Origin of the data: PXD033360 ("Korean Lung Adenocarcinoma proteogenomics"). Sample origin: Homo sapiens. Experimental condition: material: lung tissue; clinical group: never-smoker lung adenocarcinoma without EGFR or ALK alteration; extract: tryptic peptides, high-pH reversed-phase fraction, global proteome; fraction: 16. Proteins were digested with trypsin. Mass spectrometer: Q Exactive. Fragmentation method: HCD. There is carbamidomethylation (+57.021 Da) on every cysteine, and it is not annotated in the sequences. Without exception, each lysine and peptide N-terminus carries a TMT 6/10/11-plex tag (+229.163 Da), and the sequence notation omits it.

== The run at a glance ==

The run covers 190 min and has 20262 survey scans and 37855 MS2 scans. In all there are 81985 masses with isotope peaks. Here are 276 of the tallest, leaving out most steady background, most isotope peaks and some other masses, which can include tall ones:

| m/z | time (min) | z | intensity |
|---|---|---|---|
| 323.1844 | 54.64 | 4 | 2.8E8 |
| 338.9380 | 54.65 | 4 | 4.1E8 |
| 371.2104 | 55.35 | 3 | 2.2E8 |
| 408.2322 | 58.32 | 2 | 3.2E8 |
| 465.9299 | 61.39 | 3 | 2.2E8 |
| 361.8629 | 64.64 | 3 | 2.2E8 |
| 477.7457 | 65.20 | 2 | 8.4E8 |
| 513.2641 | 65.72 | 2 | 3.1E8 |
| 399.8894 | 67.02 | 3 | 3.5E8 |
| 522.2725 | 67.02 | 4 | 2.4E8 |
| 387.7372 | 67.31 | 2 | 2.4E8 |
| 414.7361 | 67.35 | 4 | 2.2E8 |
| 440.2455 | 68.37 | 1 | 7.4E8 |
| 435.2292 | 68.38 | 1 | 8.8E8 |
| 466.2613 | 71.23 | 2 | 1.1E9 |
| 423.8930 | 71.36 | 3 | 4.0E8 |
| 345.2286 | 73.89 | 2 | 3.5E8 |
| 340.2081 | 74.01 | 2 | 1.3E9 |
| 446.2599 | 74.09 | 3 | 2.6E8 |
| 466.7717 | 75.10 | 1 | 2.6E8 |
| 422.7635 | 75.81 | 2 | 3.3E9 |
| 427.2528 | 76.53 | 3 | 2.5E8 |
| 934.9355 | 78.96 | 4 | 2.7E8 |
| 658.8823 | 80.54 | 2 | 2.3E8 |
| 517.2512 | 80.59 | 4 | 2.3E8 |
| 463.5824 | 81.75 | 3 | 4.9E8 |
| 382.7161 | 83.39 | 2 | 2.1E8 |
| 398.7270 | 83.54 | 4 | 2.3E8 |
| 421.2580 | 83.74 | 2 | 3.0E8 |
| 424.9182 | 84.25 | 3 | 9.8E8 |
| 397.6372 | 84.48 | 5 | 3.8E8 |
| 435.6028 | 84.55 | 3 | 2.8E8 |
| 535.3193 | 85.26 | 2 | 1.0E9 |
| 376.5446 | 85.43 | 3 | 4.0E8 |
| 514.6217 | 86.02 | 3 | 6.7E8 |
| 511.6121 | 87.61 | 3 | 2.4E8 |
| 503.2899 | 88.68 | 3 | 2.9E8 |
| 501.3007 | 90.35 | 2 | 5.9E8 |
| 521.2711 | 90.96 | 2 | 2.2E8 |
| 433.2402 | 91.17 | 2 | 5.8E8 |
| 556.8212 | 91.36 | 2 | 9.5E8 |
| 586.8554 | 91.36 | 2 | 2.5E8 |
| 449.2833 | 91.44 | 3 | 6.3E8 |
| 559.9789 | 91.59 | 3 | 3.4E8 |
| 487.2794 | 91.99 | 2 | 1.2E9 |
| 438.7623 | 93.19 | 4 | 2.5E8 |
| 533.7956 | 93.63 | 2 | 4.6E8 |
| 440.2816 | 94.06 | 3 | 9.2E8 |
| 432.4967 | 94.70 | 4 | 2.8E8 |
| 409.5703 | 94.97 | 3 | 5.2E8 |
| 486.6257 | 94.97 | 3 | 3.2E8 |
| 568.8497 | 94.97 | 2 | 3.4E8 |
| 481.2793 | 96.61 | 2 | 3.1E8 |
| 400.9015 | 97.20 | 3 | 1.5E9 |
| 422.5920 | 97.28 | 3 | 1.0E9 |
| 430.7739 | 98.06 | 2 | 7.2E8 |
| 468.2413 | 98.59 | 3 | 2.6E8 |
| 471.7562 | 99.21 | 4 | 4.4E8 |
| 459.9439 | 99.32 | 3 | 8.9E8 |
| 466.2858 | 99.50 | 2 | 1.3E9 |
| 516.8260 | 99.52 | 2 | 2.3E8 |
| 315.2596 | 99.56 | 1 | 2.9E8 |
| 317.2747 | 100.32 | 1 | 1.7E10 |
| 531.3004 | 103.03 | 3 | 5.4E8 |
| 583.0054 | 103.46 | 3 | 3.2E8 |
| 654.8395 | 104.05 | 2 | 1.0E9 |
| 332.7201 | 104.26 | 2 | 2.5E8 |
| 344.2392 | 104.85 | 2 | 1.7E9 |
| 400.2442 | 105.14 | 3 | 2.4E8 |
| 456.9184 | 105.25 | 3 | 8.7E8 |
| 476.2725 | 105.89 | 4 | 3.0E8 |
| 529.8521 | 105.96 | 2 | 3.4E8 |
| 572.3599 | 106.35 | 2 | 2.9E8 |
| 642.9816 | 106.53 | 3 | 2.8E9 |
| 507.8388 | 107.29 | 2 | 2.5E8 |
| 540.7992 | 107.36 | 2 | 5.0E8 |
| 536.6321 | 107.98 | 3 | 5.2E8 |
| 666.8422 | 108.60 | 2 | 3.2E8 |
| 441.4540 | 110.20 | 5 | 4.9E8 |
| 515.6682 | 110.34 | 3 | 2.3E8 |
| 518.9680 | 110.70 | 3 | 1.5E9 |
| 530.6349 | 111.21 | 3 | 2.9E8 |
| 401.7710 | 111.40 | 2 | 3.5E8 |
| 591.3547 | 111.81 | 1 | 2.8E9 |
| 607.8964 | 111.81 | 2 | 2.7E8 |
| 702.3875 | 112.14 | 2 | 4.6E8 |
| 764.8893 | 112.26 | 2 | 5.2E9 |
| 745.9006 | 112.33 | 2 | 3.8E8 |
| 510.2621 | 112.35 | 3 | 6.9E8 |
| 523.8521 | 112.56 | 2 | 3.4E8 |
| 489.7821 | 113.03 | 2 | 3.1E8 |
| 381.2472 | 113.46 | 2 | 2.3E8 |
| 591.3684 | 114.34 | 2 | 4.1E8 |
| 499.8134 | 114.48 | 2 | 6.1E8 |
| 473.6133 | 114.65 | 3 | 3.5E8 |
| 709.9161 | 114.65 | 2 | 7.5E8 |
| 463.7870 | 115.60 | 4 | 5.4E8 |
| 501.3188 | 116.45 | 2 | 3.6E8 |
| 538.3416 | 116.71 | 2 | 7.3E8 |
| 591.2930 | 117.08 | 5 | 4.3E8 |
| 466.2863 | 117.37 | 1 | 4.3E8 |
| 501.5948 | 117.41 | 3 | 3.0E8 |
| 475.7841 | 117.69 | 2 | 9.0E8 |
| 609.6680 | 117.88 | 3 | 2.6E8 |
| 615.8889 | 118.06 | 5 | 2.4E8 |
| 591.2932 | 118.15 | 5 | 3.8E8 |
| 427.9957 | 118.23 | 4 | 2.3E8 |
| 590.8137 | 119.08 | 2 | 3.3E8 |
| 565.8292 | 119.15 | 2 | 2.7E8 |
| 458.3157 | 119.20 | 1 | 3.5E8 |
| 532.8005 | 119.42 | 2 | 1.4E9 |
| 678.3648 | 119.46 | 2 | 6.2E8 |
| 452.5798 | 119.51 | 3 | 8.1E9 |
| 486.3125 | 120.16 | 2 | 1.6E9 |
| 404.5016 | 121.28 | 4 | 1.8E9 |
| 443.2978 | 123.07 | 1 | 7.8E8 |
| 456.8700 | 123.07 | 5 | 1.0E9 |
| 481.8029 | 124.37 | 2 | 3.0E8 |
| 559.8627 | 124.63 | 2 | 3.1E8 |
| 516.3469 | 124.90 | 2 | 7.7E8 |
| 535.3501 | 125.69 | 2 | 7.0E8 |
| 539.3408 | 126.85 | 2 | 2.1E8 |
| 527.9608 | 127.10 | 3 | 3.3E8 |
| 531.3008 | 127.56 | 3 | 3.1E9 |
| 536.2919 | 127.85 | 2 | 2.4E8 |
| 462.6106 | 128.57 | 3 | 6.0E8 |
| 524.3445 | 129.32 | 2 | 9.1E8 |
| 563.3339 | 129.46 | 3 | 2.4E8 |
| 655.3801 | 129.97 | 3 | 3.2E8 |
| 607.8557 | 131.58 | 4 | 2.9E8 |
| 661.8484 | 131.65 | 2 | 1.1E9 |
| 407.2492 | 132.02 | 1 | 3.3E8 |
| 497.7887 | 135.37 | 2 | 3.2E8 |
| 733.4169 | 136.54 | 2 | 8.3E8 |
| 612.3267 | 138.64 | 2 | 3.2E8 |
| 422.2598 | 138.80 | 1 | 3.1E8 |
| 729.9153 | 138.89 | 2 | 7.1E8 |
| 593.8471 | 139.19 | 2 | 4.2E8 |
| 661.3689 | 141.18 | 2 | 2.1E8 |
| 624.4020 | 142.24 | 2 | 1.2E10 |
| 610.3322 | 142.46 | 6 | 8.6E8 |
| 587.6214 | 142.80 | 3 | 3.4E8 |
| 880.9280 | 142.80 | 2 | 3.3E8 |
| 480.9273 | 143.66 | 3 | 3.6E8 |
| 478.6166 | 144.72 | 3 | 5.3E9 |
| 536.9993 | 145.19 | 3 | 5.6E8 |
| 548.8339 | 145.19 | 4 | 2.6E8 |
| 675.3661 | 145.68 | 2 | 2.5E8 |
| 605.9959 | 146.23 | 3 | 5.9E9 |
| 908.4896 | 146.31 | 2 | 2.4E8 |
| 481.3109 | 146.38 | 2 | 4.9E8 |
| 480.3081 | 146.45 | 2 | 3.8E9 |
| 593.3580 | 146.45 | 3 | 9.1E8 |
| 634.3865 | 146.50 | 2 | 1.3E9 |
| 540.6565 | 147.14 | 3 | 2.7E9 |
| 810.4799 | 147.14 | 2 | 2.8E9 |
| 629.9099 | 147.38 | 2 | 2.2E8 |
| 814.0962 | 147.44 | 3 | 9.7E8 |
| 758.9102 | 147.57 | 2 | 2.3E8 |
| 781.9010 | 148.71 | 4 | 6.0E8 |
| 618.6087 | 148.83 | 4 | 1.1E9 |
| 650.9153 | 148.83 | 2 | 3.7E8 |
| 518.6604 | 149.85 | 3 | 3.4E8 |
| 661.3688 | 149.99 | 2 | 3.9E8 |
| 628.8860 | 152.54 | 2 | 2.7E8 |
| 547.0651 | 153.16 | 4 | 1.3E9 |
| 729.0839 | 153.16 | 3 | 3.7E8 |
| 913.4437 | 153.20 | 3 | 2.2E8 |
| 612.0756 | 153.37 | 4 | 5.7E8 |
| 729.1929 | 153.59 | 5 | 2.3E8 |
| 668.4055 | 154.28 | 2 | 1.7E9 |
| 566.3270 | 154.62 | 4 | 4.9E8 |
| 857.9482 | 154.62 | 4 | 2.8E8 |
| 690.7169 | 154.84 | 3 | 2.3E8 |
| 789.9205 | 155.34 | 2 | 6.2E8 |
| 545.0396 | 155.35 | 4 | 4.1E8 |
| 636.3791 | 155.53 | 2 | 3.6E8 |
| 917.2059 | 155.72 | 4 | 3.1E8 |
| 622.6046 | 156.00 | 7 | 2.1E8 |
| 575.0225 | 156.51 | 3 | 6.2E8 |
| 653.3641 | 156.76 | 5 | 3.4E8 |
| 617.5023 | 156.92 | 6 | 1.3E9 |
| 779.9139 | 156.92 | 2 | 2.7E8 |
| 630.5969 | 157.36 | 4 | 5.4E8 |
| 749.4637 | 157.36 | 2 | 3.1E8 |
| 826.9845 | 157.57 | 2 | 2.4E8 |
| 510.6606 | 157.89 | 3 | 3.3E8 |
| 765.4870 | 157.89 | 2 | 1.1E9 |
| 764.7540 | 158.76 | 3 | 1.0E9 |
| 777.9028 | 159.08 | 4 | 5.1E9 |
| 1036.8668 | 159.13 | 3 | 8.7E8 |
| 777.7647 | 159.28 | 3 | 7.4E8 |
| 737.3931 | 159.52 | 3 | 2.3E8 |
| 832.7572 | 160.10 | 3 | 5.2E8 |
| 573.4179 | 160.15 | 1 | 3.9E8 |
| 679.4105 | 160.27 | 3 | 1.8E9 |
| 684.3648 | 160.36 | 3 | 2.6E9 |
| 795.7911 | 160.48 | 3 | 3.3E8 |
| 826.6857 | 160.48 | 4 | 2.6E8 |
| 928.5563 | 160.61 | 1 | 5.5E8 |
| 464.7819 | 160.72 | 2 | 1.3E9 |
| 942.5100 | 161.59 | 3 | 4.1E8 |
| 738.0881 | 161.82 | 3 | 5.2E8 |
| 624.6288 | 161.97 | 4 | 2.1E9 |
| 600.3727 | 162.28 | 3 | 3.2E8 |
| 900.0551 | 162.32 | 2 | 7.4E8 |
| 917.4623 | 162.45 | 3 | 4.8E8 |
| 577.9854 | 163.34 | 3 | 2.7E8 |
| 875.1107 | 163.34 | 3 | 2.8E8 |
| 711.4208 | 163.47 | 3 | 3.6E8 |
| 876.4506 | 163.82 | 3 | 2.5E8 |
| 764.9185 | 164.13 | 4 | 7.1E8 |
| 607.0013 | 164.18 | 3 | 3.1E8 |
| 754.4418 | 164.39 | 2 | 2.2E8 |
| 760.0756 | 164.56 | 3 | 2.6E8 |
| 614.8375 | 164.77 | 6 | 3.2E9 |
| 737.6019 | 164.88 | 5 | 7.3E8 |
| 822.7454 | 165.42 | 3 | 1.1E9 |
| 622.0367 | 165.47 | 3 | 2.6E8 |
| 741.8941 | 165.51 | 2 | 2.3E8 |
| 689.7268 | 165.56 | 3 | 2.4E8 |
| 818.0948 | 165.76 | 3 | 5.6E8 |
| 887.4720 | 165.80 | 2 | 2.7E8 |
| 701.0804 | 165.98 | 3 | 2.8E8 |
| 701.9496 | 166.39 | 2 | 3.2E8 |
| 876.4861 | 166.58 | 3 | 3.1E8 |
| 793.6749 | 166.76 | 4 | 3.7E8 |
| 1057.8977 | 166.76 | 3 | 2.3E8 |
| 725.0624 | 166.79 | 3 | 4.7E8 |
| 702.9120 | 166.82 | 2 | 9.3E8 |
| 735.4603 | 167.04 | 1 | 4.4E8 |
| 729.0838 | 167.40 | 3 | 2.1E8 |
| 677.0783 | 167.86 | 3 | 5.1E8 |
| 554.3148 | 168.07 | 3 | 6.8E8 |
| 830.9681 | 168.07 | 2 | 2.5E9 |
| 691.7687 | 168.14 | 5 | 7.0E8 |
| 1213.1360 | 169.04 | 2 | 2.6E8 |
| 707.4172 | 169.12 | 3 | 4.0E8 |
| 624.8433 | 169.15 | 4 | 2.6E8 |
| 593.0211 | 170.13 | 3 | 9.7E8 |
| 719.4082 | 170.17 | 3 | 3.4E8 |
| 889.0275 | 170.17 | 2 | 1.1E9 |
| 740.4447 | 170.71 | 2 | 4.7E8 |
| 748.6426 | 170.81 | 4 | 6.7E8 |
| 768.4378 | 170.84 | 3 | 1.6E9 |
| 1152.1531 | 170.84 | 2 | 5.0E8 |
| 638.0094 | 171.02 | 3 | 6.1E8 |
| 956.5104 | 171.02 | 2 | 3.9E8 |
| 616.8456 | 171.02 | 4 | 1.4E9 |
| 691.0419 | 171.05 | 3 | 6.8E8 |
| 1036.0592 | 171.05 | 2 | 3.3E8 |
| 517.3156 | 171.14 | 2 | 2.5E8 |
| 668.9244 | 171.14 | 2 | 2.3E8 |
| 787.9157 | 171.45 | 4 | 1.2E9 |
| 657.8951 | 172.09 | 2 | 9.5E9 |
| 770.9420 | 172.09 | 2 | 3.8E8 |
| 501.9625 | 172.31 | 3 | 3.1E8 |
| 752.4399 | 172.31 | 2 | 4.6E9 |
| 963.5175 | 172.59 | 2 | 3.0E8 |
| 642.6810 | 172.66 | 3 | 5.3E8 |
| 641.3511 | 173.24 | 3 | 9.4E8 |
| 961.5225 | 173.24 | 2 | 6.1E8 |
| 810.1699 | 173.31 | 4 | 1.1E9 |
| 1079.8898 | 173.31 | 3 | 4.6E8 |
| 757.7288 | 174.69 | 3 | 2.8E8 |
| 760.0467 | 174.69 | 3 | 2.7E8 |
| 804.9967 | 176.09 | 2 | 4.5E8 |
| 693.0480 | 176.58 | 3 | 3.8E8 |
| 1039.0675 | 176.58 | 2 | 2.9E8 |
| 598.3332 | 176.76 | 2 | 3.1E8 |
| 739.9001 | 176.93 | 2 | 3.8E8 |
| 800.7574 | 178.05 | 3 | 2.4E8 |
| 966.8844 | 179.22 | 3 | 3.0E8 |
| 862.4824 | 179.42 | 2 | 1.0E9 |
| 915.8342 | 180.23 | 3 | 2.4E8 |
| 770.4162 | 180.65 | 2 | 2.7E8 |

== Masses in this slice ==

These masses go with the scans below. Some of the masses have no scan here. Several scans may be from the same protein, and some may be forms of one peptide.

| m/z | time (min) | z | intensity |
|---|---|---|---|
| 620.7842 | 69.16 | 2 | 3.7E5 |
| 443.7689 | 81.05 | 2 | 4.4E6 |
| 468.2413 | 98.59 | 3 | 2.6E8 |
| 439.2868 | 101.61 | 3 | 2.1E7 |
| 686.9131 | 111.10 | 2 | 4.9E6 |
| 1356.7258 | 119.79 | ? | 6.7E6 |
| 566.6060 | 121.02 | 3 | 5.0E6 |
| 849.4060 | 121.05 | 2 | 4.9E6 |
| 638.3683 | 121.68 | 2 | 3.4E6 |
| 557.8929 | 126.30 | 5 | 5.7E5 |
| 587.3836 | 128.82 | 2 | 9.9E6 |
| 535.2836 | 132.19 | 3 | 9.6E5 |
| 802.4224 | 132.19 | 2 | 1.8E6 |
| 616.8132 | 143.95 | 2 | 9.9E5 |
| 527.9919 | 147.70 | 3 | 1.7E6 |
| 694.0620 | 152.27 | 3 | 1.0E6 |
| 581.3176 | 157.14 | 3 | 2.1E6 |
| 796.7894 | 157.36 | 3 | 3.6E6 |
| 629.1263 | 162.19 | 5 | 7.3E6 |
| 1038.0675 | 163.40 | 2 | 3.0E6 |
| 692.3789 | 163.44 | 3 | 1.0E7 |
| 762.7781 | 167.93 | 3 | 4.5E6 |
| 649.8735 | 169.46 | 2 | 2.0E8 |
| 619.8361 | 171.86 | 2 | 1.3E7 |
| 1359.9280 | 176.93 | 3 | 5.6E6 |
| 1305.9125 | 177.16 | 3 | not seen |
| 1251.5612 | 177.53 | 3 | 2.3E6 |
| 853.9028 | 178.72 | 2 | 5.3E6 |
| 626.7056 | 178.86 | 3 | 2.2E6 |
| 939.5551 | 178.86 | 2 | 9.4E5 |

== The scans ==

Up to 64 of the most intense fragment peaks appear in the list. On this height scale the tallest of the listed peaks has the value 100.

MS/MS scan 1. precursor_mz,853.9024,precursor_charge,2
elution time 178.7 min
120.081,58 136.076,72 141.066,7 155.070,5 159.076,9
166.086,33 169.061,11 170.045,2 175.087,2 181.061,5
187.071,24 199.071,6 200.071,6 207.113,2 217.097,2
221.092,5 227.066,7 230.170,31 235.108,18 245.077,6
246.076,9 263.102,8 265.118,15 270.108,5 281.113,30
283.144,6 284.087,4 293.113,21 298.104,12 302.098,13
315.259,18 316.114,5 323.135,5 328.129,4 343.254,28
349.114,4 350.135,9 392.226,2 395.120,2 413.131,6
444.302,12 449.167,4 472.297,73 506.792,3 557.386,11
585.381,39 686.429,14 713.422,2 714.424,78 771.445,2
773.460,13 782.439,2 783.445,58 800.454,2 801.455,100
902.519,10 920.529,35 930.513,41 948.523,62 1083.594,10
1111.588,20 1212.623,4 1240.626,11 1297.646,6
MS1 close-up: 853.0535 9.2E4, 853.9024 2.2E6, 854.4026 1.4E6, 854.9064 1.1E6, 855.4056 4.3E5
Assignment: IEIESFYEGEDF
Posterior probability: 99%
Other contenders: none found
Protein: Endoplasmic reticulum chaperone BiP (HSPA5, P11021)
Peak assignments:
y1 +F	166.09
y2 +D	281.11
b1 +I	343.25
b2 +E	472.30
b3 +I	585.38
b4 +E	714.42
b5 +S	801.46
b6 +F	948.52
b7 +Y	1111.59
b8 +E	1240.63
b9 +G	1297.65
y2-H2O	263.10
y4-H2O	449.17
b5-H2O	783.45
b6-H2O	930.51
a1	315.26
a2	444.30
a3	557.39
a4	686.43
a5	773.46
a6	920.53
a7	1083.59
EG-CO internal	159.08
EG-H2O internal	169.06
EG internal	187.07
SF-CO internal	207.11
SF-H2O internal	217.10
ED-H2O internal	227.07
SF internal	235.11
ED internal	245.08
YE-CO internal	265.12
GED-H2O internal	284.09
YE internal	293.11
EGE-H2O internal	298.10
GED internal	302.10
EGE internal	316.11
YEG internal	350.14
immonium F	120.08
immonium Y	136.08
cleaved tag	230.17

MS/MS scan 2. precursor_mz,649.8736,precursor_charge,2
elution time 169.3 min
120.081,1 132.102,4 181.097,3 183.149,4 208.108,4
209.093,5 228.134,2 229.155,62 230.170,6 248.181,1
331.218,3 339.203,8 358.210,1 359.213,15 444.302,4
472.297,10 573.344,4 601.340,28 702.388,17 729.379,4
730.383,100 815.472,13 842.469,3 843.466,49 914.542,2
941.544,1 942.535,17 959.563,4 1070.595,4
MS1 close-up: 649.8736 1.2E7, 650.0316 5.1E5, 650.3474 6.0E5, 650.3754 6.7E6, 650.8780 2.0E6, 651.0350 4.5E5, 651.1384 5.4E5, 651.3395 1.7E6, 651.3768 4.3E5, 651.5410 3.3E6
Assignment: ELEEIVQPI
Posterior probability: 99%
Other contenders: none found
Protein: Endoplasmic reticulum chaperone BiP (HSPA5, P11021)
Peak assignments:
y1 +I	132.10
y2 +P	229.16
b1 +E	359.21
b2 +L	472.30
b3 +E	601.34
b4 +E	730.38
b5 +I	843.47
b6 +V	942.54
b7 +Q	1070.60
y3-H2O	339.20
a1	331.22
a2	444.30
a3	573.34
a4	702.39
a5	815.47
a6	914.54
VQ internal	228.13
cleaved tag	230.17

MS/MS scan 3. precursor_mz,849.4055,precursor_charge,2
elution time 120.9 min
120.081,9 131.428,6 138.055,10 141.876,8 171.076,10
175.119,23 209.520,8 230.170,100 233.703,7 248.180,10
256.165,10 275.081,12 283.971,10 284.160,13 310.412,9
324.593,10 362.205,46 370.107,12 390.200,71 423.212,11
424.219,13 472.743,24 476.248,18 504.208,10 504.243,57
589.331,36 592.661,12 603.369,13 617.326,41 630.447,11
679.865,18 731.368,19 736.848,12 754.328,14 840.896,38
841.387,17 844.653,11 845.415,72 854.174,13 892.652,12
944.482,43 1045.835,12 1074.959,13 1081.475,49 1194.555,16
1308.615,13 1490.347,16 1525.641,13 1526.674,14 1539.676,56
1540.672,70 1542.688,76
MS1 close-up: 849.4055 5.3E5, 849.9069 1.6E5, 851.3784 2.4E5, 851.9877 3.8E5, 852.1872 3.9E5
Assignment: CNINNVCNFASR
Posterior probability: 99%
Other contenders: none found
Protein: Collagen alpha-1(IV) chain (COL4A1, P02462) (or a close relative)
Peak assignments:
y1 +R	175.12
y6	754.33
y9 +NNV	1081.48
y10 +I	1194.56
y11 +N	1308.62
b1 +C	390.20
b2 +N	504.24
b3 +I	617.33
b4 +N	731.37
b5 +N	845.42
b6 +V	944.48
a1	362.21
a2	476.25
a3	589.33
precursor-NH3 2+	840.90
CN internal	275.08
immonium F	120.08
cleaved tag	230.17

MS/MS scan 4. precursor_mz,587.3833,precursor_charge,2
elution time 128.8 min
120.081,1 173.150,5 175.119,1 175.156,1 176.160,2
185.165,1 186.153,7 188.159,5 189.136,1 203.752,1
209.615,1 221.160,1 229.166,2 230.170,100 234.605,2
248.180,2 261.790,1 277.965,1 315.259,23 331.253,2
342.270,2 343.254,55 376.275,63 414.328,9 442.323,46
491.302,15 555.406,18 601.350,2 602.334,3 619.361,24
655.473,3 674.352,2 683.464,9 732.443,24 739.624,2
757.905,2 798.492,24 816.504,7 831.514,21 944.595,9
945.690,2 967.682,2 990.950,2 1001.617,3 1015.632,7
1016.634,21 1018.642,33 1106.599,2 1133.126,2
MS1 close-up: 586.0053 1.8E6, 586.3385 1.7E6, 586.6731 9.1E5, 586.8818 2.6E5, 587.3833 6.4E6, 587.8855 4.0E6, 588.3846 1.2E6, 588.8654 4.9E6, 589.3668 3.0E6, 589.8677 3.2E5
Assignment: LVLAGDK
Posterior probability: 75%
Other contenders: none found
Peak assignments:
y1 +K	376.28
y2 +D	491.30
y4 +AG	619.36
y5 +L	732.44
y6 +V	831.51
b1 +L	343.25
b2 +V	442.32
b3 +L	555.41
b5 +AG	683.46
b6 +D	798.49
y4-H2O	601.35
y4-NH3	602.33
a1	315.26
a2	414.33
a5	655.47
cleaved tag	230.17

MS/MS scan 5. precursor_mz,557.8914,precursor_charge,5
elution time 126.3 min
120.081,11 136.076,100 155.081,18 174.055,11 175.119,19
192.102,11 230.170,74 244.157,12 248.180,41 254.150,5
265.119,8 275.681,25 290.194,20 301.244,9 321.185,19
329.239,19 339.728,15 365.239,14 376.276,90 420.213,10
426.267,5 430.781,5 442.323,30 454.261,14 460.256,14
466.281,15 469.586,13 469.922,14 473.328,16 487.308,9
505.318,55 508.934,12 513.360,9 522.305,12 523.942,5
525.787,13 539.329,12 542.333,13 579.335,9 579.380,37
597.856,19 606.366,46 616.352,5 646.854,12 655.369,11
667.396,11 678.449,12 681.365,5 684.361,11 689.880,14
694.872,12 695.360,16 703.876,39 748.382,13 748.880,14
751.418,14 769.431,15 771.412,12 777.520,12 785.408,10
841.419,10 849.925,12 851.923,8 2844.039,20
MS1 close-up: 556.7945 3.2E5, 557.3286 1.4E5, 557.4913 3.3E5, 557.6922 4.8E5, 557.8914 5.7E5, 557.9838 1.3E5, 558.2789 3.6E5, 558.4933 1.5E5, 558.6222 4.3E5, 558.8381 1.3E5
Assignment: VIHVVTSEMDNYEP(ox)GVYTEK with an M+1 precursor
Posterior probability: 65%
Other contenders: VIHVVTSEM(ox)DNYEPGVYTEK with an M+1 precursor, 25%
Same sequence; the site is what is uncertain.
Protein: Catenin alpha-1 (CTNNA1, P35221)
Peak assignments, taking the likeliest candidate:
y1 +K	376.28
y2 +E	505.32
y3 +T	606.37
y4 +Y	769.43
b1 +V	329.24
b2 +I	442.32
b3 +H	579.38
b3 2+	290.19
b4 +V	678.45
b4 2+	339.73
b5 +V	777.52
y2-H2O	487.31
y2-H2O 2+	244.16
y4-H2O	751.42
y6-H2O 2+	454.26
b6-H2O 2+	430.78
a1	301.24
YT internal	265.12
immonium Y	136.08
cleaved tag	230.17

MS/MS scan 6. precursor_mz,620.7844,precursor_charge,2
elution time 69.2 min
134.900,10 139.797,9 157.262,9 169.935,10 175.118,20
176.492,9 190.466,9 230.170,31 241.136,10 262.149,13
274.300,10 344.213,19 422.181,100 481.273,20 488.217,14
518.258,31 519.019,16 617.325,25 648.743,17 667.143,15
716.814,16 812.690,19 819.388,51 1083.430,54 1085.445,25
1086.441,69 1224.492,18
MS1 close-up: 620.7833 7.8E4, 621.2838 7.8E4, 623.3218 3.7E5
Assignment: CQVSDCSR
Posterior probability: 98%
Other contenders: none found
Protein: Zinc finger protein 292 (ZNF292, O60281)
Peak assignments:
y1 +R	175.12
y2 +S	262.15
y3 +C	422.18
b2 +CQ	518.26
b3 +V	617.33
b5 +SD	819.39
cleaved tag	230.17

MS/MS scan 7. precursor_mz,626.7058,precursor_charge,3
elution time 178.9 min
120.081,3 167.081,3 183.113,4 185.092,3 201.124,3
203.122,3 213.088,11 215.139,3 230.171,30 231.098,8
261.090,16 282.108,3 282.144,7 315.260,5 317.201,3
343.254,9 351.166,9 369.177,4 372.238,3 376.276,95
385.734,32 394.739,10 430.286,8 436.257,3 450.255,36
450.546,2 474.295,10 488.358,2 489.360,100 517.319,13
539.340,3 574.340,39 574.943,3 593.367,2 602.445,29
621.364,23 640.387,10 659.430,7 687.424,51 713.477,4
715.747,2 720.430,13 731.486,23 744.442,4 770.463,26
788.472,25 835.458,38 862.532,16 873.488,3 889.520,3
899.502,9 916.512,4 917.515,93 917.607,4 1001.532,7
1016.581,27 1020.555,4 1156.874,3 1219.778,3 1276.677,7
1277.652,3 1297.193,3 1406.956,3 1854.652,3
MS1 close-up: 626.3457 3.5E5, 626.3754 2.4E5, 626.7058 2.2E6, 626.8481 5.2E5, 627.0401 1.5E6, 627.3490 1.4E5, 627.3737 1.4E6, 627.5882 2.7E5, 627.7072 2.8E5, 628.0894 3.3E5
Assignment: SLSGLTEVMEILK
Posterior probability: 99%
Other contenders: none found
Protein: Bridge-like lipid transfer protein family member 3A (BLTP3A, Q6BDS2)
Peak assignments:
y1 +K	376.28
y2 +L	489.36
y3 +I	602.45
y4 +E	731.49
y5 +M	862.53
b1 +S	317.20
b2 +L	430.29
b3 +S	517.32
b4 +G	574.34
b5 +L	687.42
b6 +T	788.47
b7 +E	917.52
b8 +V	1016.58
b10 +ME	1276.68
y4-H2O	713.48
b6-H2O	770.46
b7-H2O	899.50
a5	659.43
a7	889.52
LS-H2O internal	183.11
LS internal	201.12
TE-H2O internal	213.09
LT internal	215.14
TE internal	231.10
ME internal	261.09
cleaved tag	230.17

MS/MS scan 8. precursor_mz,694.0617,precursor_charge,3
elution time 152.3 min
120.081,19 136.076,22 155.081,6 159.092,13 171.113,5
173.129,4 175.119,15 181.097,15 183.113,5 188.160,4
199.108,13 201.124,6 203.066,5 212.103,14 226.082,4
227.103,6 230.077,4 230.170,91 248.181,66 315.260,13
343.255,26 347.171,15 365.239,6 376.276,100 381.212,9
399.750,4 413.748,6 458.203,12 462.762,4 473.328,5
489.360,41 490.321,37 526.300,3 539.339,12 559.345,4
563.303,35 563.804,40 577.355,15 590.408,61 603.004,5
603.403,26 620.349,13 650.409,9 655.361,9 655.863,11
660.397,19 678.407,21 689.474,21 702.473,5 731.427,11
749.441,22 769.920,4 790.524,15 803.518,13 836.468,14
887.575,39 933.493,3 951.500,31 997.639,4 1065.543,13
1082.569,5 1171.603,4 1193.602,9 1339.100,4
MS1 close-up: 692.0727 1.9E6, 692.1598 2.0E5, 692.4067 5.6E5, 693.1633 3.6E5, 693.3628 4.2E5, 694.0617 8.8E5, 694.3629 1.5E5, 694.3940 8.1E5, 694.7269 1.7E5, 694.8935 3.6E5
Assignment: IFSTASDNQPTVTIK
Posterior probability: 99%
Other contenders: none found
Protein: Endoplasmic reticulum chaperone BiP (HSPA5, P11021)
Peak assignments:
y1 +K	376.28
y2 +I	489.36
y3 +T	590.41
y4 +V	689.47
y5 +T	790.52
y6 +P	887.58
b1 +I	343.26
b2 +F	490.32
b3 +S	577.36
b4 +T	678.41
b5 +A	749.44
b6 +S	836.47
b7 +D	951.50
b8 +N	1065.54
b9 +Q	1193.60
b3-H2O	559.35
b4-H2O	660.40
b5-H2O	731.43
b7-H2O	933.49
a1	315.26
a4	650.41
PT-CO internal	171.11
TV-CO internal	173.13
PT-H2O internal	181.10
TV-H2O internal	183.11
PT internal	199.11
TV internal	201.12
SD internal	203.07
DN internal	230.08
immonium F	120.08
cleaved tag	230.17

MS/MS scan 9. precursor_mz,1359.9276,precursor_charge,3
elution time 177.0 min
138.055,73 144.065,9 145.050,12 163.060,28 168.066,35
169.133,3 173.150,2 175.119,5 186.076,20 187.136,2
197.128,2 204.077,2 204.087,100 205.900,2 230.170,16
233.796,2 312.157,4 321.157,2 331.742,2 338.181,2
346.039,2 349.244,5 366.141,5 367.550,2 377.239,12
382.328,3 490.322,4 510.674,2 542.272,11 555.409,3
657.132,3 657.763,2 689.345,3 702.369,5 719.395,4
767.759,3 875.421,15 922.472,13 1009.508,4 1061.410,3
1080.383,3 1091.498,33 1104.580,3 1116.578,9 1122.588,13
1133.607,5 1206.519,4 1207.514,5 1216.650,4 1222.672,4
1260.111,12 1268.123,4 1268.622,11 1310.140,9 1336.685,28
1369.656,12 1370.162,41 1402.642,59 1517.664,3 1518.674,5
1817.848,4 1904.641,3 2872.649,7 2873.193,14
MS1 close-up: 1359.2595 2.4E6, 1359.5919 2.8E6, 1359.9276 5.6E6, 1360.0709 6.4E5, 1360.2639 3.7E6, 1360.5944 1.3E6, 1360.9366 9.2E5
Assignment: FLN(HexNAc2Hex7)DSIVDPVDSEWFGFYR with an M+2 precursor
Posterior probability: 90%
Other contenders: none found
Protein: Palmitoyl-protein thioesterase 1 (PPT1, P50897)
Peak assignments:
y1 +R	175.12
y2 +Y	338.18
y4 +GF	542.27
y5 +F	689.35
y6 +W	875.42
y8 +SE	1091.50
y9 +D	1206.52
y11 +PV	1402.64
y12 +D	1517.66
b1 +F	377.24
b2 +L	490.32
b4 +ND	719.40
b8	1133.61
y2-NH3	321.16
b4-NH3	702.37
b8-NH3	1116.58
a1	349.24
HexNAc fragment	138.06
HexNAc fragment	144.07
HexNAc-2H2O	168.07
HexNAc-H2O	186.08
HexNAc	204.09
HexHexNAc	366.14
Y0 2+	1268.12
Y1 2+	1369.66
PV-CO internal	169.13
PV internal	197.13
VDP internal	312.16
cleaved tag	230.17
y9 isotope	1207.51
Y0 2+ isotope	1268.62
Y1 2+ isotope	1370.16
y12 isotope	1518.67

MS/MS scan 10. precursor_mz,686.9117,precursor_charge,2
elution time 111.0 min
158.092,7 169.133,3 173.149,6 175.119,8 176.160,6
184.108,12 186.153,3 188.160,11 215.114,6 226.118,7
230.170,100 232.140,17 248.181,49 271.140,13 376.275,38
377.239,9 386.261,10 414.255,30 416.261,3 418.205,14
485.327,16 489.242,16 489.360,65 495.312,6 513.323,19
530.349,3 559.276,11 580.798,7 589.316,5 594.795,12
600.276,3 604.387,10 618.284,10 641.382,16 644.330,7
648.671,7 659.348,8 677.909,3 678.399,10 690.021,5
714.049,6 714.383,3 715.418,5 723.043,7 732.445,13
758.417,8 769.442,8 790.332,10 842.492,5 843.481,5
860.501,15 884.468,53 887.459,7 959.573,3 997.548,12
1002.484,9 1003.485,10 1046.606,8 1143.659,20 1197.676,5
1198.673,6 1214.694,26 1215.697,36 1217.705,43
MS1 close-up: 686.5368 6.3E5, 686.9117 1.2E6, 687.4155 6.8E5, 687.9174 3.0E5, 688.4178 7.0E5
Assignment: PSVQQDIK
Posterior probability: 99%
Other contenders: none found
Protein: Endoplasmic reticulum chaperone BiP (HSPA5, P11021)
Peak assignments:
y1 +K	376.28
y2 +I	489.36
y3 +D	604.39
y4 +Q	732.45
y5 +Q	860.50
y6 +V	959.57
y7 +S	1046.61
b2 +PS	414.26
b3 +V	513.32
b4 +Q	641.38
b5 +Q	769.44
b6 +D	884.47
b7 +I	997.55
y4-NH3	715.42
y5-H2O	842.49
y5-NH3	843.48
b3-H2O	495.31
a2	386.26
a3	485.33
precursor-H2O 2+	677.91
precursor-NH3 2+	678.40
cleaved tag	230.17

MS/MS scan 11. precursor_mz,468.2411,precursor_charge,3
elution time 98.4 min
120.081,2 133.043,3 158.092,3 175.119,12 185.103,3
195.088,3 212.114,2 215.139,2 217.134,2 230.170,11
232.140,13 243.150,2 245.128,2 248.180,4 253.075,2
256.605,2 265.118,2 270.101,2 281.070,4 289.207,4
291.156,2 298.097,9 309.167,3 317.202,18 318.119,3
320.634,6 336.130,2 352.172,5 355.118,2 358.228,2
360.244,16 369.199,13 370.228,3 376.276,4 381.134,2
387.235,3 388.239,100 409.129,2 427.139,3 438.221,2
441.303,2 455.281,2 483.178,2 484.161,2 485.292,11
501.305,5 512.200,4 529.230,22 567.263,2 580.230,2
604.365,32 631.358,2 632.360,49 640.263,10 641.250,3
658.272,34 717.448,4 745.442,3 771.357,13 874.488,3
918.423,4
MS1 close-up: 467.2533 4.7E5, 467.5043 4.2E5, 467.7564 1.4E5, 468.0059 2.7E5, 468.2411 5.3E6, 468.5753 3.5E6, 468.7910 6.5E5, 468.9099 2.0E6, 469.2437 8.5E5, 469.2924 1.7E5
Assignment: SAPFIECHGR
Posterior probability: 99%
Other contenders: none found
Protein: Collagen alpha-1(IV) chain (COL4A1, P02462) (or a close relative)
Peak assignments:
y1 +R	175.12
y2 +G	232.14
y3 +H	369.20
y3 2+	185.10
y4 +C	529.23
y4 2+	265.12
y5 +E	658.27
y6 +I	771.36
y7 +F	918.42
b1 +S	317.20
b2 +A	388.24
b3 +P	485.29
b4 +F	632.36
b5 +I	745.44
b6 +E	874.49
y1-NH3	158.09
y3-NH3	352.17
y4-NH3	512.20
y4-NH3 2+	256.61
y5-H2O	640.26
y5-NH3	641.25
y5-H2O 2+	320.63
b2-H2O	370.23
a1	289.21
a2	360.24
a4	604.37
a5	717.45
HG internal	195.09
PF-CO internal	217.13
PF internal	245.13
CH-CO internal	270.10
CH internal	298.10
CHG internal	355.12
ECH-H2O internal	409.13
ECH internal	427.14
ECHG internal	484.16
immonium F	120.08
immonium C(cam)	133.04
cleaved tag	230.17

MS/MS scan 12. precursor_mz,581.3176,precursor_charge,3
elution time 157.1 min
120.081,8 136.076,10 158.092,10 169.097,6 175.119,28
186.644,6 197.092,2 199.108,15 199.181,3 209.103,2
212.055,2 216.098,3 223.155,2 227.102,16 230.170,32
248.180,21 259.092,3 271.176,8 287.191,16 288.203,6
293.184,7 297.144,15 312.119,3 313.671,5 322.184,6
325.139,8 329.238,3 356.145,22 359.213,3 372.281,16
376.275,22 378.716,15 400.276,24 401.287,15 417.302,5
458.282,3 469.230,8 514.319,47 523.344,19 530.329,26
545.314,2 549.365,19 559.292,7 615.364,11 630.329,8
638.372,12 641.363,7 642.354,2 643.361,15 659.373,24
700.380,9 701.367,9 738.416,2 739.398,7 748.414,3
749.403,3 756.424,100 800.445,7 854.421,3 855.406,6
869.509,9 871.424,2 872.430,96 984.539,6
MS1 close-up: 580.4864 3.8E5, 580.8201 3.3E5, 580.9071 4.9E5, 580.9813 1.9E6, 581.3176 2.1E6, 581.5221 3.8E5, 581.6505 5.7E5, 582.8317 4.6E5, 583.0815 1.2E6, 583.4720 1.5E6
Assignment: GINEGGDLPEELLR with an M+1 precursor
Posterior probability: 99%
Other contenders: none found
Protein: Cytohesin-2 (CYTH2, Q99418) (or a close relative)
Peak assignments:
y1 +R	175.12
y2 +L	288.20
y3 +L	401.29
y4 +E	530.33
y5 +E	659.37
y6 +P	756.42
y6 2+	378.72
y7 +L	869.51
y8 +D	984.54
b1 +G	287.19
b2 +I	400.28
b3 +N	514.32
b4 +E	643.36
b5 +G	700.38
b7 +GD	872.43
y1-NH3	158.09
y2-NH3	271.18
y5-H2O	641.36
y6-H2O	738.42
b6-H2O	739.40
b7-H2O	854.42
b7-NH3	855.41
a2	372.28
a4	615.36
PE-CO internal	199.11
PE internal	227.10
EE internal	259.09
PEE internal	356.15
LPEE internal	469.23
cleaved tag	230.17

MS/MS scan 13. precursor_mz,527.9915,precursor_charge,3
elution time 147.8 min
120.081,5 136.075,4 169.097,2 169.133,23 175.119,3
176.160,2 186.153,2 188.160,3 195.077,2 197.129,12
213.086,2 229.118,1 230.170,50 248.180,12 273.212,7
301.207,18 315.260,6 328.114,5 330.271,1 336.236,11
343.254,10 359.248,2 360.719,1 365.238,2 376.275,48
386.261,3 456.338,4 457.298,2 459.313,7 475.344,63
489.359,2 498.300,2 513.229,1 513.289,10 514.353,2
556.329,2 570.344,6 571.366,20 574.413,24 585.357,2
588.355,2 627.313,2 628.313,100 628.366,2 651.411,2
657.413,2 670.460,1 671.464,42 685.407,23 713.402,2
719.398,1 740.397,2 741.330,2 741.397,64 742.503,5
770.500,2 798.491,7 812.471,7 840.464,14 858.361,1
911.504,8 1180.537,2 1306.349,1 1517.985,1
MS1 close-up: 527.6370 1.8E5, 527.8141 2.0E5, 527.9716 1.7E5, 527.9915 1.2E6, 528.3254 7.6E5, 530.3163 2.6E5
Assignment: APDDLVAPVVK
Posterior probability: 99%
Other contenders: none found
Protein: U4/U6 small nuclear ribonucleoprotein Prp4 (PRPF4, O43172)
Peak assignments:
y1 +K	376.28
y2 +V	475.34
y3 +V	574.41
y4 +P	671.46
y4 2+	336.24
y5 +A	742.50
b1 +A	301.21
b3 +PD	513.29
b4 +D	628.31
b5 +L	741.40
b6 +V	840.46
b7 +A	911.50
y1-NH3	359.25
a1	273.21
a5	713.40
a6	812.47
AP internal	169.10
PV-CO internal	169.13
PV internal	197.13
PD internal	213.09
DL internal	229.12
PDD internal	328.11
cleaved tag	230.17

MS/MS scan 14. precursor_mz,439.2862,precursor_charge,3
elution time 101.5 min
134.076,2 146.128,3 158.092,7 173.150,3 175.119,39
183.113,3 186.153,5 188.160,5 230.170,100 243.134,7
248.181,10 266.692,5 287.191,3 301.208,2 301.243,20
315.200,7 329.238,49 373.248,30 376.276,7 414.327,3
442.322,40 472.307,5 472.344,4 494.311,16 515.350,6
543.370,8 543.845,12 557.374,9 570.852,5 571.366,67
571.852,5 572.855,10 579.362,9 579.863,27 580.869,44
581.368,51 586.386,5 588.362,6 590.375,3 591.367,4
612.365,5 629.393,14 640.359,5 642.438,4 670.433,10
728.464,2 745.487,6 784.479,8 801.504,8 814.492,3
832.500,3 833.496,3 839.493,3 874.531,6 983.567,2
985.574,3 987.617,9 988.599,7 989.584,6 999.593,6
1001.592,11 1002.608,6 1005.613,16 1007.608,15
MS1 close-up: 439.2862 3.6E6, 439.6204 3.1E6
Assignment: VIENVKR
Posterior probability: 90%
Other contenders: VIEVNKR, 5%
Two adjacent residues could be the other way round.
Protein: Zinc finger SWIM domain-containing protein 8 (ZSWIM8, A7E2V4)
Peak assignments, taking the likeliest candidate:
y1 +R	175.12
y2 2+ +K	266.69
y4 +NV	745.49
y4 2+	373.25
y5 +E	874.53
y6 +I	987.62
y6 2+	494.31
b1 +V	329.24
b2 +I	442.32
b3 +E	571.37
b5 +NV	784.48
y1-NH3	158.09
y2-NH3	515.35
y4-NH3	728.46
a1	301.24
a2	414.33
a3	543.37
cleaved tag	230.17

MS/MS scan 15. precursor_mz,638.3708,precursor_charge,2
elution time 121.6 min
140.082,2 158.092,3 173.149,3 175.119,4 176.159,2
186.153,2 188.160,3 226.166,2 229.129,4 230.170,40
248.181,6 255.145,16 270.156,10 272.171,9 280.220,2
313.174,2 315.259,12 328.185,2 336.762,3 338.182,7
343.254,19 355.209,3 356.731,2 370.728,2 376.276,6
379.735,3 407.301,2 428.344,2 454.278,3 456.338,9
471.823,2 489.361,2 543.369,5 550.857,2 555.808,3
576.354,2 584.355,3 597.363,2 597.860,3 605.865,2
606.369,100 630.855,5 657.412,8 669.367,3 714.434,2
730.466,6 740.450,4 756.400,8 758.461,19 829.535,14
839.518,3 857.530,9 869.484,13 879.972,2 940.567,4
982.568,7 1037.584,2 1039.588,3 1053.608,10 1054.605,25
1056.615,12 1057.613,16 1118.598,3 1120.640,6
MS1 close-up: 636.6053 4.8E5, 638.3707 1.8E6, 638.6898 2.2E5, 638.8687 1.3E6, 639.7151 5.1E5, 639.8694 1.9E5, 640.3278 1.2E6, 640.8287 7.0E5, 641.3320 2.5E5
Assignment: LLSNTVM(ox)PR
Posterior probability: 99%
Other contenders: none found
Protein: Catenin alpha-1 (CTNNA1, P35221)
Peak assignments:
y1 +R	175.12
y2 +P	272.17
b1 +L	343.25
b2 +L	456.34
b3 +S	543.37
b4 +N	657.41
b5 +T	758.46
b6 +V	857.53
y1-NH3	158.09
y2-NH3	255.15
y3-CH4SO	355.21
y4-CH4SO	454.28
y6-CH4SO	669.37
y7-CH4SO	756.40
y8-CH4SO	869.48
b5-H2O	740.45
b6-H2O	839.52
b7-CH4SO	940.57
a1	315.26
a2	428.34
a5	730.47
a6	829.54
precursor-CH4SO 2+	606.37
cleaved tag	230.17

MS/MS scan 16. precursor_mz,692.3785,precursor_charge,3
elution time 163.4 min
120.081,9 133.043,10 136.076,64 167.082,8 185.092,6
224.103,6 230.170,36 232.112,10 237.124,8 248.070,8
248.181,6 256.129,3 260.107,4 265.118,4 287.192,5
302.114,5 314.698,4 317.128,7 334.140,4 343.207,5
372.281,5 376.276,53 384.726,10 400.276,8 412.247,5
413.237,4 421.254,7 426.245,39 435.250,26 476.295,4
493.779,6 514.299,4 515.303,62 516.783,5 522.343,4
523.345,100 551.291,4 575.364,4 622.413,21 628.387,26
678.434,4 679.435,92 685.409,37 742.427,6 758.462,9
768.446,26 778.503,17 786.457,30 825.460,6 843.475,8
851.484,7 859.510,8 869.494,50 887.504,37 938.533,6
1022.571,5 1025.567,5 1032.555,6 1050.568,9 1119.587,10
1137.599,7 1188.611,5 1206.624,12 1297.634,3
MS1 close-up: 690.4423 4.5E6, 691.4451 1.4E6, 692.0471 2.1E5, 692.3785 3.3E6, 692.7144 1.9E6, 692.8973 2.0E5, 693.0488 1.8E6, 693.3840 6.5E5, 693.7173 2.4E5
Assignment: GIDLGTTYSCVGVFK
Posterior probability: 99%
Other contenders: none found
Protein: Endoplasmic reticulum chaperone BiP (HSPA5, P11021)
Peak assignments:
y1 +K	376.28
y2 +F	523.35
y3 +V	622.41
y4 +G	679.44
y5 +V	778.50
y6 +C	938.53
y7 +S	1025.57
b1 +G	287.19
b2 +I	400.28
b3 +D	515.30
b4 +L	628.39
b5 +G	685.41
b6 +T	786.46
b7 +T	887.50
b8 +Y	1050.57
b9 +S	1137.60
b10 +C	1297.63
b6-H2O	768.45
b7-H2O	869.49
b8-H2O	1032.56
b9-H2O	1119.59
a2	372.28
a6	758.46
a7	859.51
a8	1022.57
CV-CO internal	232.11
TY-CO internal	237.12
SC internal	248.07
CV internal	260.11
TY internal	265.12
CVG internal	317.13
immonium F	120.08
immonium C(cam)	133.04
immonium Y	136.08
cleaved tag	230.17

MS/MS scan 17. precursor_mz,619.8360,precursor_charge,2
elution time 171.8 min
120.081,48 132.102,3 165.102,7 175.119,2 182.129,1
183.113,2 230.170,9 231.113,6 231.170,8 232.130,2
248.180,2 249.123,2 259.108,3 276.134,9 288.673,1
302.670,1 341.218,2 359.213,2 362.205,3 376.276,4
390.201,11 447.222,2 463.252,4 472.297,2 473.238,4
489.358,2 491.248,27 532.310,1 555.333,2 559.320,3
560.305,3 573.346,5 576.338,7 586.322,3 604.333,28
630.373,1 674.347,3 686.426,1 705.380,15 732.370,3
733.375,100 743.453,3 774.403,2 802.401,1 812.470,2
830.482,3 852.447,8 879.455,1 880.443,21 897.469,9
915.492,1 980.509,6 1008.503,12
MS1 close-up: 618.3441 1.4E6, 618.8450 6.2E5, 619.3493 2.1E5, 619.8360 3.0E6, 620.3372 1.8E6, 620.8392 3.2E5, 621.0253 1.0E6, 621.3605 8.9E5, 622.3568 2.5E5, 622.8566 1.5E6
Assignment: CTLEFQVI
Posterior probability: 99%
Other contenders: none found
Protein: Transmembrane emp24 domain-containing protein 7 (TMED7, Q9Y3B3) (or a close relative)
Peak assignments:
y1 +I	132.10
y2 +V	231.17
b1 +C	390.20
b2 +T	491.25
b3 +L	604.33
b4 +E	733.38
b5 +F	880.44
b6 +Q	1008.50
y3-H2O	341.22
b2-H2O	473.24
b3-H2O	586.32
a1	362.21
a2	463.25
a3	576.34
a4	705.38
a5	852.45
a6	980.51
FQ internal	276.13
immonium F	120.08
cleaved tag	230.17

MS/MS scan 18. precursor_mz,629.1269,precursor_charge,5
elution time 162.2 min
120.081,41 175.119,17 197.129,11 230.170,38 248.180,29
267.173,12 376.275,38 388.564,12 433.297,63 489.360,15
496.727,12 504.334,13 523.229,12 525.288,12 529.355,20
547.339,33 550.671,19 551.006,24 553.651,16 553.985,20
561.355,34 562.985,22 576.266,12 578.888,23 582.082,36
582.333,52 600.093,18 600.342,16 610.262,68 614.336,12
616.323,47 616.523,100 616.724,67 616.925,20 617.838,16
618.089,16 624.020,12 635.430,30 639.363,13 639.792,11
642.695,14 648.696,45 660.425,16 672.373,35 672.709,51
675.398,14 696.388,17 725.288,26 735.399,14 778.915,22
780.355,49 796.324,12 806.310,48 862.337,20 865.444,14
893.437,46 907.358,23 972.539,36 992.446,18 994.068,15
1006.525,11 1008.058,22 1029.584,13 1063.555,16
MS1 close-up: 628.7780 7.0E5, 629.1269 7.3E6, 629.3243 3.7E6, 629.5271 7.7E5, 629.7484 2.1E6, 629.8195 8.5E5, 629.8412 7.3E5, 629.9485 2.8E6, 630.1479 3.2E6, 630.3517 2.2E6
Assignment: FRPSLEERLESIISGAALM(ox)ADSSCTR
Posterior probability: 90%
Other contenders: none found
Protein: Catenin alpha-1 (CTNNA1, P35221) (or a close relative)
Peak assignments:
y1 +R	175.12
y4 +SCT	523.23
y5 +S	610.26
y6 +D	725.29
y7 +A	796.32
b2 2+ +FR	267.17
b11 3+	525.29
b12 3+ +I	562.99
b15 2+ +ISG	972.54
b15 3+	648.70
b16 2+ +A	1008.06
b16 3+	672.37
y9-CH4SO	992.45
b8-NH3 2+	614.34
b10-NH3 2+	735.40
b11-NH3 2+	778.92
precursor-CH4SO 5+	616.32
immonium F	120.08
cleaved tag	230.17
precursor-CH4SO 5+ isotope	616.52
precursor-CH4SO 5+ 2nd isotope	616.72
precursor-CH4SO 5+ 3rd isotope	616.93
b16 3+ isotope	672.71
Likely co-fragmented peptide: GECFGLLGFNGAGK/3 at m/z 629.01, with y1 376.28, y2 433.30, y3 504.33, y4 561.36, b3 576.27, y5 675.40, b5 780.36, b6 893.44, b7 1006.53

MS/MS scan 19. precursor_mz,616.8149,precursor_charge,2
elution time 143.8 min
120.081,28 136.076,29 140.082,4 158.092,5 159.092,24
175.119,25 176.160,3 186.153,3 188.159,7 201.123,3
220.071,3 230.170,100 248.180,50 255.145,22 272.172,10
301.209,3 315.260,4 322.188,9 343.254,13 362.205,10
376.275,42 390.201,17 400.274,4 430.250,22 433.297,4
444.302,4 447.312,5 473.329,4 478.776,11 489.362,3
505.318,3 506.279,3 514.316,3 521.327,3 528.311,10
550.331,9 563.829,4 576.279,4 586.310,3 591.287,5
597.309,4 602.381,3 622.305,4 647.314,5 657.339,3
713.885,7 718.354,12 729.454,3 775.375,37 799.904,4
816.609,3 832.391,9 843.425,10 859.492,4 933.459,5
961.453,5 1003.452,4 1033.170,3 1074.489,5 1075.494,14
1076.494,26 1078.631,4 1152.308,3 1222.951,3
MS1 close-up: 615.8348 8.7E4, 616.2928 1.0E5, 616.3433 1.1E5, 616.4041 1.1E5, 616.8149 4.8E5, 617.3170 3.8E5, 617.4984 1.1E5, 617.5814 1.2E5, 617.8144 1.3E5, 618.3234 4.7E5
Assignment: CWAAGWPR
Posterior probability: 99%
Other contenders: none found
Protein: Paxillin (PXN, P49023)
Peak assignments:
y1 +R	175.12
y2 +P	272.17
y5 +AGW	586.31
y6 +A	657.34
y7 +W	843.43
b1 +C	390.20
b2 +W	576.28
b3 +A	647.31
b4 +A	718.35
b5 +G	775.38
b6 +W	961.45
y1-NH3	158.09
y2-NH3	255.15
a1	362.21
a6	933.46
immonium W	159.09
cleaved tag	230.17

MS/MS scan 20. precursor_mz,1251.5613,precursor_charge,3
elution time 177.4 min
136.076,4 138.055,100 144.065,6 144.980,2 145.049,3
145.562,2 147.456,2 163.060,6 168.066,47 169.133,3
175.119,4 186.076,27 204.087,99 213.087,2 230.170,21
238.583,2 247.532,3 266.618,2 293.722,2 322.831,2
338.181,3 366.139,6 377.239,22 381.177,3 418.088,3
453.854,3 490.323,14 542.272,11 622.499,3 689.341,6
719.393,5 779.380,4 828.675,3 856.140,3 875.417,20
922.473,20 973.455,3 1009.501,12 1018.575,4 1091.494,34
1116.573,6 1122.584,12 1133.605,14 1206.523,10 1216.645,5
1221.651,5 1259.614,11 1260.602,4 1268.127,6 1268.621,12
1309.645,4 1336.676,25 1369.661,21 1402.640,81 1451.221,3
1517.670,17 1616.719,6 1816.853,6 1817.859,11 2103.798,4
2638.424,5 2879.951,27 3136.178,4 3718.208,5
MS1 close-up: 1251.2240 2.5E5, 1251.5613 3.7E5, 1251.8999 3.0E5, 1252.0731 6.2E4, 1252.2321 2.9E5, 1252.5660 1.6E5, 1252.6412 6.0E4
Assignment: FLN(HexNAc2Hex5)DSIVDPVDSEWFGFYR with an M+1 precursor
Posterior probability: 90%
Other contenders: none found
Protein: Palmitoyl-protein thioesterase 1 (PPT1, P50897)
Peak assignments:
y1 +R	175.12
y2 +Y	338.18
y4 +GF	542.27
y5 +F	689.34
y6 +W	875.42
y8 +SE	1091.49
y9 +D	1206.52
y11 +PV	1402.64
y12 +D	1517.67
y15 +SIV	1816.85
b1 +F	377.24
b2 +L	490.32
b4 +ND	719.39
b7 +SIV	1018.58
b8 +D	1133.61
b8-NH3	1116.57
HexNAc fragment	138.06
HexNAc fragment	144.07
HexNAc-2H2O	168.07
HexNAc-H2O	186.08
HexNAc	204.09
HexHexNAc	366.14
Y0 2+	1268.13
Y1 2+	1369.66
DP internal	213.09
immonium Y	136.08
cleaved tag	230.17
Y0 2+ isotope	1268.62
y15 isotope	1817.86

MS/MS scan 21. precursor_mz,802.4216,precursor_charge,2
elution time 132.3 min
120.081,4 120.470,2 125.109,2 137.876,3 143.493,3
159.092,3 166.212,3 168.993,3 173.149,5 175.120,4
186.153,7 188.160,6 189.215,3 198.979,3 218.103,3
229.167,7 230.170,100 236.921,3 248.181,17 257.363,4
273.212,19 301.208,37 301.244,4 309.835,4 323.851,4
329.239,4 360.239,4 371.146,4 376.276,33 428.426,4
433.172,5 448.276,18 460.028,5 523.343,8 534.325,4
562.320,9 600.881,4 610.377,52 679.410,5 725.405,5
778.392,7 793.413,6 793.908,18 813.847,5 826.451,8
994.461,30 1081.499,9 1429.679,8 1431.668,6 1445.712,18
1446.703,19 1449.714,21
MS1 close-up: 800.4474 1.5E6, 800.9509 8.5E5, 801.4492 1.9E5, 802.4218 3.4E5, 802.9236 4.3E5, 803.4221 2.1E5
Assignment: AFNSETDSFK
Posterior probability: 99%
Other contenders: none found
Protein: Synergin gamma (SYNRG, Q9UMZ2)
Peak assignments:
y1 +K	376.28
y2 +F	523.34
y3 +S	610.38
y4 +D	725.41
y5 +T	826.45
b1 +A	301.21
b2 +F	448.28
b3 +N	562.32
b5 +SE	778.39
b7 +TD	994.46
b8 +S	1081.50
a1	273.21
a3	534.33
precursor-H2O 2+	793.41
precursor-NH3 2+	793.91
immonium F	120.08
cleaved tag	230.17

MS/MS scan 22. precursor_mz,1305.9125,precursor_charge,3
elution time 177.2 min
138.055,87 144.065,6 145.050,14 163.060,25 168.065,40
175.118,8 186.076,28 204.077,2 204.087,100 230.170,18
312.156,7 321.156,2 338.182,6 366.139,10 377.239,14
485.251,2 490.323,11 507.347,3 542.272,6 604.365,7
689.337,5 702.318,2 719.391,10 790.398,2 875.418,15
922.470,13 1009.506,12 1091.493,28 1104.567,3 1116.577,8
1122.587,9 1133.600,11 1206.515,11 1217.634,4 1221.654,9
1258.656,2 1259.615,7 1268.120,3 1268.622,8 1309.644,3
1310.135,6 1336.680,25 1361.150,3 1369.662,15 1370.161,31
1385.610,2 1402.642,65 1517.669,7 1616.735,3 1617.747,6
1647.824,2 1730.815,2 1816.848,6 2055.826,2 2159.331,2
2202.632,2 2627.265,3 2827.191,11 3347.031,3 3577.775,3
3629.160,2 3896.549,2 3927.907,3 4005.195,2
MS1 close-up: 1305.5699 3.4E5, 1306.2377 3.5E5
Assignment: FLN(HexNAc2Hex6)DSIVDPVDSEWFGFYR with an M+2 precursor
Posterior probability: 90%
Other contenders: none found
Protein: Palmitoyl-protein thioesterase 1 (PPT1, P50897)
Peak assignments:
y1 +R	175.12
y2 +Y	338.18
y3 +F	485.25
y4 +G	542.27
y5 +F	689.34
y6 +W	875.42
y8 +SE	1091.49
y9 +D	1206.52
y11 +PV	1402.64
y12 +D	1517.67
y13 +V	1616.74
y15 +SI	1816.85
b1 +F	377.24
b2 +L	490.32
b3 +N	604.37
b4 +D	719.39
b8	1133.60
y2-NH3	321.16
y11-NH3	1385.61
b8-NH3	1116.58
HexNAc fragment	138.06
HexNAc fragment	144.07
HexNAc-2H2O	168.07
HexNAc-H2O	186.08
HexNAc	204.09
HexHexNAc	366.14
Y0 2+	1268.12
Y1 2+	1369.66
VDP internal	312.16
cleaved tag	230.17
Y0 2+ isotope	1268.62
Y1 2+ isotope	1370.16
y13 isotope	1617.75

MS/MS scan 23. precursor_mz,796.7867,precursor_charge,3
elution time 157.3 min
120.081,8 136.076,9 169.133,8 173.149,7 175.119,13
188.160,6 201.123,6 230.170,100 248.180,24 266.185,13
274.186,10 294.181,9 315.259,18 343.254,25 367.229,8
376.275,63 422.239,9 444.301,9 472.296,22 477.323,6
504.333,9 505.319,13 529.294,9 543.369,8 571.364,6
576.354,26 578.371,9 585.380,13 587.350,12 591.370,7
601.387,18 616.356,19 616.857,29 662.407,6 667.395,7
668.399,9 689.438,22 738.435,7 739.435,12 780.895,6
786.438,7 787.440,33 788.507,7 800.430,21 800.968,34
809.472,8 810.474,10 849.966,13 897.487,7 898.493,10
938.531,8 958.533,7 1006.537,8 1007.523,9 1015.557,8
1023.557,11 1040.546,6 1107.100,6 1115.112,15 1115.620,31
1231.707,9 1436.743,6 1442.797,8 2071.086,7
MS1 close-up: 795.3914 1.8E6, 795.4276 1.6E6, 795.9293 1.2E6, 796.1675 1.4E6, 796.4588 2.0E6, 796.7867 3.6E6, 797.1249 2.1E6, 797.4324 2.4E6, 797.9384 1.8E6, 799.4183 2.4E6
Assignment: LELSDNRVSGGLEVLAEK with an M+1 precursor
Posterior probability: 99%
Other contenders: none found
Protein: Acidic leucine-rich nuclear phosphoprotein 32 family member A (ANP32A, P39687)
Peak assignments:
y1 +K	376.28
y2 +E	505.32
y3 +A	576.35
y4 +L	689.44
y5 +V	788.51
y10	1231.71
y10 2+	616.36
y13 2+ +NRV	800.97
y16 2+ +LSD	958.53
b1 +L	343.25
b2 +E	472.30
b3 +L	585.38
b5 +SD	787.44
b7 2+ +NR	529.29
b13 2+	800.43
b14 2+ +V	849.97
b17 2+ +LAE	1006.54
b7-NH3	1040.55
a1	315.26
a2	444.30
LS internal	201.12
cleaved tag	230.17
y10 2+ isotope	616.86

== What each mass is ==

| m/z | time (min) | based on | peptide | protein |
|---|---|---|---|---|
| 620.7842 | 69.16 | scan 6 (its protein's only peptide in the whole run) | CQVSDCSR | ZNF292 (rests on one peptide) |
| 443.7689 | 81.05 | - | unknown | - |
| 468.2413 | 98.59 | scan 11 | SAPFIECHGR | COL4A1 (or a close relative) |
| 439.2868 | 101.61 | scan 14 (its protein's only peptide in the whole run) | VIENVKR | ZSWIM8 (rests on one peptide) |
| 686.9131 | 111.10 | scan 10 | PSVQQDIK | HSPA5 |
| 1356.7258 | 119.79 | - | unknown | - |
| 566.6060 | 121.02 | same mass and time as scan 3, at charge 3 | CNINNVCNFASR | COL4A1 (or a close relative) |
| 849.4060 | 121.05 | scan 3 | CNINNVCNFASR | COL4A1 (or a close relative) |
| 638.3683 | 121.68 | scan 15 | LLSNTVM(ox)PR | CTNNA1 |
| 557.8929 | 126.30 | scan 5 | VIHVVTSEMDNYEP(ox)GVYTEK with an M+1 precursor (site uncertain) | CTNNA1 |
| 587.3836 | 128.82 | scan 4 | LVLAGDK (uncertain) | - |
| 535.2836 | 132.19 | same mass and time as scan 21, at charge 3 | AFNSETDSFK | SYNRG |
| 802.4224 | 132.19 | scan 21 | AFNSETDSFK | SYNRG |
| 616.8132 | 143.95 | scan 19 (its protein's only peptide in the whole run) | CWAAGWPR | PXN (rests on one peptide) |
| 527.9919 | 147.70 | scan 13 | APDDLVAPVVK | PRPF4 |
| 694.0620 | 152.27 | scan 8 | IFSTASDNQPTVTIK | HSPA5 |
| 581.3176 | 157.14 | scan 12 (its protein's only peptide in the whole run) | GINEGGDLPEELLR with an M+1 precursor | CYTH2 (or a close relative) (rests on one peptide) |
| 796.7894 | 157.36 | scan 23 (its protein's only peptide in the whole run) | LELSDNRVSGGLEVLAEK with an M+1 precursor | ANP32A (rests on one peptide) |
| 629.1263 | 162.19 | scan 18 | FRPSLEERLESIISGAALM(ox)ADSSCTR | CTNNA1 (or a close relative) |
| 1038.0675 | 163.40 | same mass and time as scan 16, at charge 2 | GIDLGTTYSCVGVFK | HSPA5 |
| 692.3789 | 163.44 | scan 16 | GIDLGTTYSCVGVFK | HSPA5 |
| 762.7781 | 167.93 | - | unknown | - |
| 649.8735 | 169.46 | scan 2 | ELEEIVQPI | HSPA5 |
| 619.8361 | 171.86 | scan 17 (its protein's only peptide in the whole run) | CTLEFQVI | TMED7 (or a close relative) (rests on one peptide) |
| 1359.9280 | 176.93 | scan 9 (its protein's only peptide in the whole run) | FLN(HexNAc2Hex7)DSIVDPVDSEWFGFYR with an M+2 precursor | PPT1 (rests on one peptide) |
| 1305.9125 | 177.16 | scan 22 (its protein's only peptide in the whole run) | FLN(HexNAc2Hex6)DSIVDPVDSEWFGFYR with an M+2 precursor | PPT1 (rests on one peptide) |
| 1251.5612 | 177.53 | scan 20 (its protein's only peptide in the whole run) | FLN(HexNAc2Hex5)DSIVDPVDSEWFGFYR with an M+1 precursor | PPT1 (rests on one peptide) |
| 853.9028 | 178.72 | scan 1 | IEIESFYEGEDF | HSPA5 |
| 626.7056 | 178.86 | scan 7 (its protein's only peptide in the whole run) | SLSGLTEVMEILK | BLTP3A (rests on one peptide) |
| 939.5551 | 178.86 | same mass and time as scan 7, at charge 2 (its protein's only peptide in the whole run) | SLSGLTEVMEILK | BLTP3A (rests on one peptide) |

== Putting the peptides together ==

- Scans 1, 2, 8, 10 and 16: 5 peptides of Endoplasmic reticulum chaperone BiP (HSPA5, P11021). These scans cover residues 32-46, 106-113, 307-318, 450-464 and 622-630 of its 654 residues.
- Scans 3 and 11: 2 peptides of Collagen alpha-1(IV) chain (COL4A1, P02462). These scans cover residues 1505-1516 and 1610-1619 of its 1669 residues. Each could also come from a close relative.
- Scans 5, 15 and 18: 3 peptides of Catenin alpha-1 (CTNNA1, P35221). These scans cover residues 301-326, 552-571 and 578-586 of its 906 residues. 1 of the peptides could also come from a close relative.